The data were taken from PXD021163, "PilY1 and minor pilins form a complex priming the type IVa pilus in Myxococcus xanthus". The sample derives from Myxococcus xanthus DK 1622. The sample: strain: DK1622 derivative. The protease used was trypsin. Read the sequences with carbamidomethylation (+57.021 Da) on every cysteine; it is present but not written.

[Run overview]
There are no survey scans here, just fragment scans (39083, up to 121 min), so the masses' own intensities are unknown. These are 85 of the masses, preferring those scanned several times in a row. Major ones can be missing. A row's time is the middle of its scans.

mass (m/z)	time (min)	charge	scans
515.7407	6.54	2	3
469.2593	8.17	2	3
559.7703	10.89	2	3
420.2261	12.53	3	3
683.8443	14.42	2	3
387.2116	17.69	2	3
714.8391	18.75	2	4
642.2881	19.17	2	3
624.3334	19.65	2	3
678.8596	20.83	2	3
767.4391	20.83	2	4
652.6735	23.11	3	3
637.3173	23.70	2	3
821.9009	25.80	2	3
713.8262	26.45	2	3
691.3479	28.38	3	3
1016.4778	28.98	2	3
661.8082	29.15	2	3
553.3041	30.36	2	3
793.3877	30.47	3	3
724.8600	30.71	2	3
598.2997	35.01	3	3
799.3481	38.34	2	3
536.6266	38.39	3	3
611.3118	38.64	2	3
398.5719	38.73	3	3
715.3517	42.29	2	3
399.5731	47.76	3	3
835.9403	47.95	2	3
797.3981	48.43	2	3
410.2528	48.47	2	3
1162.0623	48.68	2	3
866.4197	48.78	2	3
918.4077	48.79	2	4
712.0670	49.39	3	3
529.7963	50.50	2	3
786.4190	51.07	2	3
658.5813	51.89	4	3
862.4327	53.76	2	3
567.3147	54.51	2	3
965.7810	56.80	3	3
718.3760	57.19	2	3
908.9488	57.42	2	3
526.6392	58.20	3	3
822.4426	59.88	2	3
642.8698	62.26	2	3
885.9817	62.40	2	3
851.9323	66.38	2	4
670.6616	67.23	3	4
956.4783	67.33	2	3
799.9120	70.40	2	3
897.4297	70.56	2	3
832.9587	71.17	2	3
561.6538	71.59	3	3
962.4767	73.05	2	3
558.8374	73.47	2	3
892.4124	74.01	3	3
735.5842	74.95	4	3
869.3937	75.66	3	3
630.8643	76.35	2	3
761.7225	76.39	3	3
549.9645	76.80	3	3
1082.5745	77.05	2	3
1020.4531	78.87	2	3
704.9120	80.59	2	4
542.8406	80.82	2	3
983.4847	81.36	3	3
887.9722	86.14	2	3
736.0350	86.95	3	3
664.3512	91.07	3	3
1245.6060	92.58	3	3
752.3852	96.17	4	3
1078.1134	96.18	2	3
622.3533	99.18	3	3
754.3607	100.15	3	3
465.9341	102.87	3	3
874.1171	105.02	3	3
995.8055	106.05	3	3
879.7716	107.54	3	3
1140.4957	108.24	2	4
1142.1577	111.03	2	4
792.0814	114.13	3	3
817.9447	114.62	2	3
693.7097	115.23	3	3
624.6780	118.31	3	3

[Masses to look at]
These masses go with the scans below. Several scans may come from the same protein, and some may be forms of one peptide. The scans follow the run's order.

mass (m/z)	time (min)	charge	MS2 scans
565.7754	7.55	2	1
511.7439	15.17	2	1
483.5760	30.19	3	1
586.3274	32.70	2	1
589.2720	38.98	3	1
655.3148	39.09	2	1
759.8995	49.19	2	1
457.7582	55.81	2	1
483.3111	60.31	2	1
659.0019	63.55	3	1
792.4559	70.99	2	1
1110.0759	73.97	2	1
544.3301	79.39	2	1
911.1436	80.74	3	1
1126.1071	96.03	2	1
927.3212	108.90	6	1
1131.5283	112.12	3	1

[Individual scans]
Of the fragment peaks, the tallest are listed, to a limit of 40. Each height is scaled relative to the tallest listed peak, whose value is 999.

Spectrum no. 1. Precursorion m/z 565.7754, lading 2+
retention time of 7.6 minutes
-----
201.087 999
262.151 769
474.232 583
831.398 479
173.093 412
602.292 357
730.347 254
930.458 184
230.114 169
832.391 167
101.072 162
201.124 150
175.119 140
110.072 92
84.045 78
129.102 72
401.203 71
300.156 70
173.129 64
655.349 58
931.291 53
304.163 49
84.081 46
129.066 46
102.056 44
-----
Ions assigned:
- y1 +R, 175.12
- y2 +S, 262.15
- y4 +PD, 474.23
- y5 +Q, 602.29
- y6 +Q, 730.35
- y7 +T, 831.40
- y8 +V, 930.46
- b2 +AE, 201.09
- b3 +V, 300.16
- b4 +T, 401.20
- a2, 173.09
- int. VT-CO, 173.13
- int. VT, 201.12
- int. TQ, 230.11
- imm. E-H2O, 84.05
- imm. Q, 101.07
- imm. E, 102.06
ID: AEVTQQPDSR - 99%
From: Maltooligosyltrehalose synthase (treY, Q1DC38)

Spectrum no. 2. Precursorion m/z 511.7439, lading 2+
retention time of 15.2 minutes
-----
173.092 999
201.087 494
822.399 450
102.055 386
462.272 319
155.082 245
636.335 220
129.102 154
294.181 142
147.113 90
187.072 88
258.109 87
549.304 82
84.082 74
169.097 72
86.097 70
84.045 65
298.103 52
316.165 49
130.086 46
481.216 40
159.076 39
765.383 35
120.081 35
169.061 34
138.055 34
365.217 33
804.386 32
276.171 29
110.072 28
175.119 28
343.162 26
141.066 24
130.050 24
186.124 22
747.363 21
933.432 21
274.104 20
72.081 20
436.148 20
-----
Ions assigned:
- y1 +K, 147.11
- y2 +F, 294.18
- y3 +A, 365.22
- y4 +P, 462.27
- y5 +S, 549.30
- y6 +S, 636.34
- y7 +E, 765.38
- y8 +G, 822.40
- b2 +AE, 201.09
- b3 +G, 258.11
- y1-H2O, 129.10
- y1-NH3, 130.09
- y2-H2O, 276.17
- y7-H2O, 747.36
- y8-H2O, 804.39
- y9-H2O, 933.43
- a2, 173.09
- int. EG-CO, 159.08
- int. EG-H2O, 169.06
- int. PA, 169.10
- int. EG, 187.07
- int. GES, 274.10
- int. PAF, 316.17
- int. SSPA, 343.16
- imm. E-H2O, 84.05
- imm. K-NH3, 84.08
- imm. E, 102.06
- imm. F, 120.08
ID: AEGESSPAFK - 99%
From: Phosphohistidine phosphatase SixA (MXAN_5338, Q1D1I5)

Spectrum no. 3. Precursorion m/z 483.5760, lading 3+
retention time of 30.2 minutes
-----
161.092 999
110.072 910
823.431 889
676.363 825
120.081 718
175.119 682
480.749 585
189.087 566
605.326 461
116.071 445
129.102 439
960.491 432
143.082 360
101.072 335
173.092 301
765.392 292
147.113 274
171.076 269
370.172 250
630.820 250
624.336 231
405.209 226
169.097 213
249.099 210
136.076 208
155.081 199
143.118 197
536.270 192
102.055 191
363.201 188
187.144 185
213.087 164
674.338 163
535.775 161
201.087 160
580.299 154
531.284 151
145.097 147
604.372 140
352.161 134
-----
Ions assigned:
- y1 +R, 175.12
- y3 +TE, 405.21
- y5 +SL, 605.33
- y6 +A, 676.36
- y7 +F, 823.43
- y8 +H, 960.49
- y8++, 480.75
- y10++ +AQ, 580.30
- y11++ +T, 630.82
- y12++ +S, 674.34
- b2 +TS, 189.09
- y9-H2O++, 535.78
- y9-NH3++, 536.27
- b2-H2O, 171.08
- a2, 161.09
- int. TA-CO, 145.10
- int. TA-H2O, 155.08
- int. TA, 173.09
- imm. Q, 101.07
- imm. E, 102.06
- imm. H, 110.07
- imm. F, 120.08
ID: TSTAQHFASLTER - 99%
From: Phosphohistidine phosphatase SixA (MXAN_5338, Q1D1I5)

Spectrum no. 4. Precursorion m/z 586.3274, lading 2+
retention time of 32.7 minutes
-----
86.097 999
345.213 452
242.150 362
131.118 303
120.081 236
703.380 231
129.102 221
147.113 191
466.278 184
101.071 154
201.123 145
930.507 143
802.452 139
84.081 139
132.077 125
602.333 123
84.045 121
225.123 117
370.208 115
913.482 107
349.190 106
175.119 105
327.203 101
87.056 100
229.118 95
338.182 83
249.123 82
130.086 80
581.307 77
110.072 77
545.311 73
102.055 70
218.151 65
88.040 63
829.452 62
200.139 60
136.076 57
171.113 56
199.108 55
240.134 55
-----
Ions assigned:
- y1 +K, 147.11
- y2 +A, 218.15
- y3 +M, 349.19
- y5 +PV, 545.31
- y6 +G, 602.33
- y7 +T, 703.38
- y8 +V, 802.45
- y9 +Q, 930.51
- b2 +LQ, 242.15
- b3 +Q, 370.21
- y1-H2O, 129.10
- y1-NH3, 130.09
- y2-H2O, 200.14
- y2-NH3, 201.12
- y9-NH3, 913.48
- b2-NH3, 225.12
- imm. Q-NH3, 84.05
- imm. K-NH3, 84.08
- imm. L/I, 86.10
- imm. Q, 101.07
ID: LQQVTGPVMAK - 99%
From: Maltooligosyltrehalose synthase (treY, Q1DC38)

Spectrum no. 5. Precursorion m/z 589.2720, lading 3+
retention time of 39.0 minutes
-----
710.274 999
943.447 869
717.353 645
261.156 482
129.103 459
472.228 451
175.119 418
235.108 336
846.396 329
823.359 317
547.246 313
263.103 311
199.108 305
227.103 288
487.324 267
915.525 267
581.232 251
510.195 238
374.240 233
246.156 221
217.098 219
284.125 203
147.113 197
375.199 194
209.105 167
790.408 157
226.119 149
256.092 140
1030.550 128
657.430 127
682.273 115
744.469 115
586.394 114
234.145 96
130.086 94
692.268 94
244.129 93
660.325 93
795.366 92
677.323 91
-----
Ions assigned:
- y1 +R, 175.12
- y2 +A, 246.16
- y3 +E, 375.20
- y5 +GD, 547.25
- y6 +L, 660.33
- y7 +G, 717.35
- y8 +E, 846.40
- y9 +P, 943.45
- y9++, 472.23
- b2 +HA, 209.11
- b5 +DAD, 510.20
- b6 +A, 581.23
- b7 +E, 710.27
- b8 +I, 823.36
- y13-H2O++, 677.32
- b7-H2O, 692.27
- a8, 795.37
- int. PE-CO, 199.11
- int. PE, 227.10
- int. PEG, 284.13
ID: HADADAEIPEGLGDEAR - 99%
From: Phosphohistidine phosphatase SixA (MXAN_5338, Q1D1I5)
Probable co-eluting peptide: FDGNSAVLINK (2+), giving y1 147.11, y2 261.16, b2 263.10, y3 374.24, y4 487.32, y5 586.39, y6 657.43, y9 915.53, y10 1030.55

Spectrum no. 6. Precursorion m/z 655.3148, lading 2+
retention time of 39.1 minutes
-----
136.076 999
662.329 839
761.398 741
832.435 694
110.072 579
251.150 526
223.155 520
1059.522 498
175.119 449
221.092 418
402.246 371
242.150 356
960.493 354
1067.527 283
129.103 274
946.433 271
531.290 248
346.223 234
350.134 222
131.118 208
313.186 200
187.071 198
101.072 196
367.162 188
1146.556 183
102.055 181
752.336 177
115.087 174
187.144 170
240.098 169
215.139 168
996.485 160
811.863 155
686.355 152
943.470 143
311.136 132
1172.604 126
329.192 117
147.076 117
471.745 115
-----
Ions assigned:
- y1 +R, 175.12
- y4 +GGL, 402.25
- y5 +E, 531.29
- y6 +M, 662.33
- y7 +V, 761.40
- y8 +A, 832.44
- y9 +Q, 960.49
- y11 +GE, 1146.56
- b2 +YG, 221.09
- b3 +E, 350.13
- y9-NH3, 943.47
- y9-H2O++, 471.75
- int. GE, 187.07
- imm. Q, 101.07
- imm. E, 102.06
- imm. Y, 136.08
ID: YGEQAVMEGGLR - 99%
From: Penicillin-binding protein 1A (MXAN_5181, Q1D1Y9)

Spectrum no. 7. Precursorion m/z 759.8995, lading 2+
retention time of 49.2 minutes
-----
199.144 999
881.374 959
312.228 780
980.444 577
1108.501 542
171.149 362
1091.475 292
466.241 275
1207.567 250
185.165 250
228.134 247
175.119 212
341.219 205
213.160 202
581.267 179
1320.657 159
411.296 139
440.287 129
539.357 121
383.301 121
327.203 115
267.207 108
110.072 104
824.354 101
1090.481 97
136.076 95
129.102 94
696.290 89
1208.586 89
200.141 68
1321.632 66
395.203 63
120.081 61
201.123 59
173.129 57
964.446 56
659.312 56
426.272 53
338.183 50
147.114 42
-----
Ions assigned:
- y1 +R, 175.12
- y2 +Y, 338.18
- y3 +G, 395.20
- y4 +A, 466.24
- y5 +D, 581.27
- y6 +D, 696.29
- y7 +Q, 824.35
- y8 +G, 881.37
- y9 +V, 980.44
- y10 +Q, 1108.50
- y11 +V, 1207.57
- y12 +L, 1320.66
- b2 +VV, 199.14
- b3 +L, 312.23
- b4 +V, 411.30
- b5 +Q, 539.36
- y10-H2O, 1090.48
- y10-NH3, 1091.48
- a2, 171.15
- a4, 383.30
- int. VL-CO, 185.17
- int. VQ-CO, 200.14
- int. VL, 213.16
- int. VQ, 228.13
- int. VQV, 327.20
- int. LVQ, 341.22
- int. VLVQ, 440.29
- imm. Y, 136.08
ID: VVLVQVGQDDAGYR - 99%
From: PEGA domain-containing protein (MXAN_4589, Q1D3L6)

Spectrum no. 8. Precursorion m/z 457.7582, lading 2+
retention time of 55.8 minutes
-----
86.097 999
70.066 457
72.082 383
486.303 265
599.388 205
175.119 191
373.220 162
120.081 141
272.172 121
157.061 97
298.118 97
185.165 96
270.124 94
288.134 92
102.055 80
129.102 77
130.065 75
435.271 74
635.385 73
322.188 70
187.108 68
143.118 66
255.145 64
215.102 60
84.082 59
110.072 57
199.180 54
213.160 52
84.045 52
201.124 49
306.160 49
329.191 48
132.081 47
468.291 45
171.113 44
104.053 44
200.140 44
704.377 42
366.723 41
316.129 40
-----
Ions assigned:
- y1 +R, 175.12
- y2 +P, 272.17
- y3 +T, 373.22
- y4 +L, 486.30
- y5 +I, 599.39
- b2 +EW, 316.13
- y2-NH3, 255.15
- y4-H2O, 468.29
- b2-H2O, 298.12
- a1, 102.06
- a2, 288.13
- imm. P, 70.07
- imm. E-H2O, 84.05
- imm. L/I, 86.10
ID: EWILTPR - 99%
From: Penicillin-binding protein 1A (MXAN_5181, Q1D1Y9)

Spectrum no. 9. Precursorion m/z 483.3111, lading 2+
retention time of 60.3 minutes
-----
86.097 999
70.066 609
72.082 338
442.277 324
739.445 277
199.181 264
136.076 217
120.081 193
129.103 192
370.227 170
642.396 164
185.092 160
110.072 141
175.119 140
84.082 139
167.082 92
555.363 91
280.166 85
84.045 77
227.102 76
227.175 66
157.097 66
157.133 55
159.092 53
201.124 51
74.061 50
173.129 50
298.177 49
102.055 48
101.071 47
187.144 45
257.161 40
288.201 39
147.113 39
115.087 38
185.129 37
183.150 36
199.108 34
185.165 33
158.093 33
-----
Ions assigned:
- y1 +R, 175.12
- y4 +PVA, 442.28
- y5 +L, 555.36
- y6 +S, 642.40
- y7 +P, 739.45
- y7++, 370.23
- b2 +LL, 227.18
- y1-NH3, 158.09
- a2, 199.18
- int. PS-CO, 157.10
- int. PS-H2O, 167.08
- int. SL-CO, 173.13
- int. PS, 185.09
- int. SL, 201.12
- int. LPS-H2O, 280.17
- int. LPS, 298.18
- imm. P, 70.07
- imm. V, 72.08
- imm. L/I, 86.10
ID: LLPSLPVAR - 99%
From: Membrane protein (MXAN_6687, Q1CXR9)

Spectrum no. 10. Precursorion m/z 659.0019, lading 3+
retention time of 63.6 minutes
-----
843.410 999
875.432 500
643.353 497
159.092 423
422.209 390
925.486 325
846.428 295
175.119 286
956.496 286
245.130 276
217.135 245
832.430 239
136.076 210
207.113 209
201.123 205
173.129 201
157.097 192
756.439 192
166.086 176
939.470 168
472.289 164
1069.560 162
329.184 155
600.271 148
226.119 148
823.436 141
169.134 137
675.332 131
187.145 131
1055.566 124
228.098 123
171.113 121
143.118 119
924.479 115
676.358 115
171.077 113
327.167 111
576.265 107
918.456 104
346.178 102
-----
Ions assigned:
- y1 +R, 175.12
- y7, 843.41
- y7++, 422.21
- y8 +L, 956.50
- y9 +V, 1055.57
- b2 +VG, 157.10
- y8-NH3, 939.47
- b3-H2O, 226.12
- b4-H2O, 327.17
- int. TPF, 346.18
- int. PFTTE, 576.27
- int. PFTTEV, 675.33
ID: VGSTPFTTEVLPGEHTFR - 90%
From: PEGA domain-containing protein (MXAN_4589, Q1D3L6)

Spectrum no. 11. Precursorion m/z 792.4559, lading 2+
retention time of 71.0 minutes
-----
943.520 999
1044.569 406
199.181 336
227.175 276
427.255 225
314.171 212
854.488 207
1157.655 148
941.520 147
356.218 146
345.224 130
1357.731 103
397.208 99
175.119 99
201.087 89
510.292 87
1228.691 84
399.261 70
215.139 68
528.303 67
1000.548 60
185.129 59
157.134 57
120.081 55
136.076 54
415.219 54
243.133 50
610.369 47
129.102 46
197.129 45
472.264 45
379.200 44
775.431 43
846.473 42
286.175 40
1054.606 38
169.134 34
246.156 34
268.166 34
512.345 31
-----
Ions assigned:
- y1 +R, 175.12
- y2 +A, 246.16
- y3 +V, 345.22
- y7, 775.43
- y8 +A, 846.47
- y9 +P, 943.52
- y9++, 472.26
- y10 +T, 1044.57
- y11 +L, 1157.66
- y12 +A, 1228.69
- y13 +E, 1357.73
- b2 +LI, 227.18
- b3 +E, 356.22
- b4 +A, 427.26
- a2, 199.18
- a4, 399.26
- int. AL-CO, 157.13
- int. AL, 185.13
- int. LT-H2O, 197.13
- int. EA, 201.09
- int. LT, 215.14
- int. IE, 243.13
- int. ALT-H2O, 268.17
- int. ALT, 286.18
- int. IEA, 314.17
- int. EALT, 415.22
ID: LIEALTPATTIDVAR - 99%
From: Penicillin-binding protein 1A (MXAN_5181, Q1D1Y9)

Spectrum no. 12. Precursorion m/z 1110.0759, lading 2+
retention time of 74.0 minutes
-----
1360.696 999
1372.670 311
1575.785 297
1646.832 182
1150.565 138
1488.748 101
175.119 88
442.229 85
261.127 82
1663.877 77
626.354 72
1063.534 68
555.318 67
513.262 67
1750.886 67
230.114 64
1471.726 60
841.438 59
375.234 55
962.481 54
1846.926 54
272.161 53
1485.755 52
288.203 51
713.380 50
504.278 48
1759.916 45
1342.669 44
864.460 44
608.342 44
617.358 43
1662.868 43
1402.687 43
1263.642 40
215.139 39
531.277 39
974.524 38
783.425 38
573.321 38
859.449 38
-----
Ions assigned:
- y1 +R, 175.12
- y2 +L, 288.20
- y3 +S, 375.23
- y4 +E, 504.28
- y5 +L, 617.36
- y8 +SEE, 962.48
- y9 +T, 1063.53
- y10 +S, 1150.57
- y11 +L, 1263.64
- y12 +P, 1360.70
- y13 +Q, 1488.75
- y14 +S, 1575.79
- y15 +A, 1646.83
- y16 +L, 1759.92
- y17 +S, 1846.93
- b2 +LT, 215.14
- b3 +G, 272.16
- b6 +TSL, 573.32
- b9 +ASQ, 859.45
- y12-H2O, 1342.67
- y13-NH3, 1471.73
- b5-H2O, 442.23
- b6-H2O, 555.32
- b7-H2O, 626.35
- b8-H2O, 713.38
- b9-H2O, 841.44
ID: LTGTSLASQPLSTSEELESLR - 99%
From: PEGA domain-containing protein (MXAN_4589, Q1D3L6)

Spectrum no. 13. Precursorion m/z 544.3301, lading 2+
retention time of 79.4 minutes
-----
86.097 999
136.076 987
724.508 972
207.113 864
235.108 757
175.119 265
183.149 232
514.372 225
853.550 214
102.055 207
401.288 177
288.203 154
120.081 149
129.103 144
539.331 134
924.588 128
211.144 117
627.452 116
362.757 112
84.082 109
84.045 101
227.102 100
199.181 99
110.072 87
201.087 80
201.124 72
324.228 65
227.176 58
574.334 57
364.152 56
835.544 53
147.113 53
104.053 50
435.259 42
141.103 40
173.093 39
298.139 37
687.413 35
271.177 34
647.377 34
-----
Ions assigned:
- y1 +R, 175.12
- y2 +L, 288.20
- y3 +L, 401.29
- y4 +L, 514.37
- y5 +L, 627.45
- y6 +P, 724.51
- y6++, 362.76
- y7 +E, 853.55
- y8 +A, 924.59
- b2 +YA, 235.11
- b3 +E, 364.15
- y2-NH3, 271.18
- y7-H2O, 835.54
- a2, 207.11
- int. AE-CO, 173.09
- int. PL-CO, 183.15
- int. LL-CO, 199.18
- int. AE, 201.09
- int. PL, 211.14
- int. EP, 227.10
- int. LL, 227.18
- int. AEP, 298.14
- int. PLL, 324.23
- imm. E-H2O, 84.05
- imm. L/I, 86.10
- imm. E, 102.06
- imm. Y, 136.08
ID: YAEPLLLLR - 99%
From: Penicillin-binding protein 1A (MXAN_5181, Q1D1Y9)

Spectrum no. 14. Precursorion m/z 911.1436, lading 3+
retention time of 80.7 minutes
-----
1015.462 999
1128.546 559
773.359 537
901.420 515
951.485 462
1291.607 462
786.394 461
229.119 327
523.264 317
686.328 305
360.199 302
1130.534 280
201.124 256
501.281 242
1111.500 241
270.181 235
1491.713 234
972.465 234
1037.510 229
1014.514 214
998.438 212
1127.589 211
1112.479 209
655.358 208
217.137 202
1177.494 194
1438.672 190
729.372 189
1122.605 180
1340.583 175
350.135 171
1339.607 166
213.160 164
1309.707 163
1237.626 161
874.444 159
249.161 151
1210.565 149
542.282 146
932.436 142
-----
Ions assigned:
- y3 +GQR, 360.20
- y4 +Y, 523.26
- y5 +Y, 686.33
- y6 +S, 773.36
- y7 +Q, 901.42
- y8 +N, 1015.46
- y9 +I, 1128.55
- y10 +Y, 1291.61
- y12 +SL, 1491.71
- b2 +VE, 229.12
- b5 +EAL, 542.28
- b9, 1014.51
- b10 +I, 1127.59
- y8-NH3, 998.44
- b12-H2O, 1309.71
- b12-H2O++, 655.36
- a2, 201.12
ID: VEEALTKDQILSLYINQSYYGQR - 90%
From: Penicillin-binding protein 1A (MXAN_5181, Q1D1Y9)

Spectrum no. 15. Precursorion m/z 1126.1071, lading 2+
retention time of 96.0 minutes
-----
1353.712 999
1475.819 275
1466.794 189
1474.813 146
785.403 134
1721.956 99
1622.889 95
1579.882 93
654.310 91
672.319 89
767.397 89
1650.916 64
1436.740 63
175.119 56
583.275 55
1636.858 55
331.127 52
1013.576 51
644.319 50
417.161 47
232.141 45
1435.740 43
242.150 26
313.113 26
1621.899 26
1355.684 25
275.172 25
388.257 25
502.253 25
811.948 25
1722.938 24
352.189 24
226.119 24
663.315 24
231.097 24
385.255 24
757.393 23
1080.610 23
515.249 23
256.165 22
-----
Ions assigned:
- y1 +R, 175.12
- y2 +G, 232.14
- y9, 1013.58
- y12 +PQD, 1353.71
- y13 +I, 1466.79
- y14 +L, 1579.88
- y15 +A, 1650.92
- y16 +A, 1721.96
- b2 +TE, 231.10
- b4 +EG, 417.16
- b7 +IAA, 672.32
- b8 +L, 785.40
- b6-H2O, 583.28
- b7-H2O, 654.31
- b8-H2O, 767.40
- int. PQ, 226.12
- int. QL, 242.15
- int. IAA, 256.17
ID: TEEGIAALIPQDVQAEQLIGR - 90%
From: PEGA domain-containing protein (MXAN_4589, Q1D3L6)

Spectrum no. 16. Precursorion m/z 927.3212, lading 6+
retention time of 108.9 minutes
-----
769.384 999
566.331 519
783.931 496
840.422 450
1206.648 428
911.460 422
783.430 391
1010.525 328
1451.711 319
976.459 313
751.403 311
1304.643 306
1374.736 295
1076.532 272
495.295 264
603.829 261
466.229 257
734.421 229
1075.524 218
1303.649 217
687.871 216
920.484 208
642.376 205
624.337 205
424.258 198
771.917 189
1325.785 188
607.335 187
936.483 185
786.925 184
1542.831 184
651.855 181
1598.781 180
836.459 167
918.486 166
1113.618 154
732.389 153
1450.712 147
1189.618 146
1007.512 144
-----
Ions assigned: none
ID: no peptide assigned

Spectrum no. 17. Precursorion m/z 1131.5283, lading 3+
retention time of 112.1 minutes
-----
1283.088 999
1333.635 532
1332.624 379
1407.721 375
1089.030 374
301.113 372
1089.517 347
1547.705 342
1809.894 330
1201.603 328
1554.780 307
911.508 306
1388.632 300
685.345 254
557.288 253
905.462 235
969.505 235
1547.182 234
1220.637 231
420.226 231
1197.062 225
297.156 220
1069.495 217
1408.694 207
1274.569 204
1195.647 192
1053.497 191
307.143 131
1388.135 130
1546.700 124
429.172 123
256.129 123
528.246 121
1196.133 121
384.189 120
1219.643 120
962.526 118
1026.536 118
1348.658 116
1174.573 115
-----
Ions assigned: none
ID: none found

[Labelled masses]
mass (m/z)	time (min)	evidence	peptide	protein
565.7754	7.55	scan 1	AEVTQQPDSR	treY
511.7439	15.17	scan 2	AEGESSPAFK	Phosphohistidine phosphatase SixA (Q1D1I5)
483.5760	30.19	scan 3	TSTAQHFASLTER	Phosphohistidine phosphatase SixA (Q1D1I5)
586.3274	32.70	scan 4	LQQVTGPVMAK	treY
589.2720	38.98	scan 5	HADADAEIPEGLGDEAR	Phosphohistidine phosphatase SixA (Q1D1I5)
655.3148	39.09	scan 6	YGEQAVMEGGLR	Penicillin-binding protein 1A (Q1D1Y9)
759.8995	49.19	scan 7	VVLVQVGQDDAGYR	PEGA domain-containing protein (Q1D3L6)
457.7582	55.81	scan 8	EWILTPR	Penicillin-binding protein 1A (Q1D1Y9)
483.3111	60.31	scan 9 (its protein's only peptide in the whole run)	LLPSLPVAR	Membrane protein (Q1CXR9) (rests on one peptide)
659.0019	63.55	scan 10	VGSTPFTTEVLPGEHTFR	PEGA domain-containing protein (Q1D3L6)
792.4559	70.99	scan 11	LIEALTPATTIDVAR	Penicillin-binding protein 1A (Q1D1Y9)
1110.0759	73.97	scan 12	LTGTSLASQPLSTSEELESLR	PEGA domain-containing protein (Q1D3L6)
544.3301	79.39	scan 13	YAEPLLLLR	Penicillin-binding protein 1A (Q1D1Y9)
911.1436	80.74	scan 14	VEEALTKDQILSLYINQSYYGQR	Penicillin-binding protein 1A (Q1D1Y9)
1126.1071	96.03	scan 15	TEEGIAALIPQDVQAEQLIGR	PEGA domain-containing protein (Q1D3L6)
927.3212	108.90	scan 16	unassigned	-
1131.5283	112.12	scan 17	unassigned	-

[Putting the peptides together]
- Scans 1 and 4: 2 peptides of Maltooligosyltrehalose synthase (treY, Q1DC38). These scans cover residues 408-417 and 608-618 of its 1013 residues.
- Scans 2, 3 and 5: 3 peptides of Phosphohistidine phosphatase SixA (MXAN_5338, Q1D1I5). These scans cover residues 8-24, 32-44 and 140-149 of its 165 residues.
- Scans 6, 8, 11, 13 and 14: 5 peptides of Penicillin-binding protein 1A (MXAN_5181, Q1D1Y9). These scans cover residues 131-160, 262-273, 593-607 and 646-654 of its 832 residues.
- Scans 7, 10, 12 and 15: 4 peptides of PEGA domain-containing protein (MXAN_4589, Q1D3L6). These scans cover residues 128-148, 187-200, 259-276 and 407-427 of its 593 residues.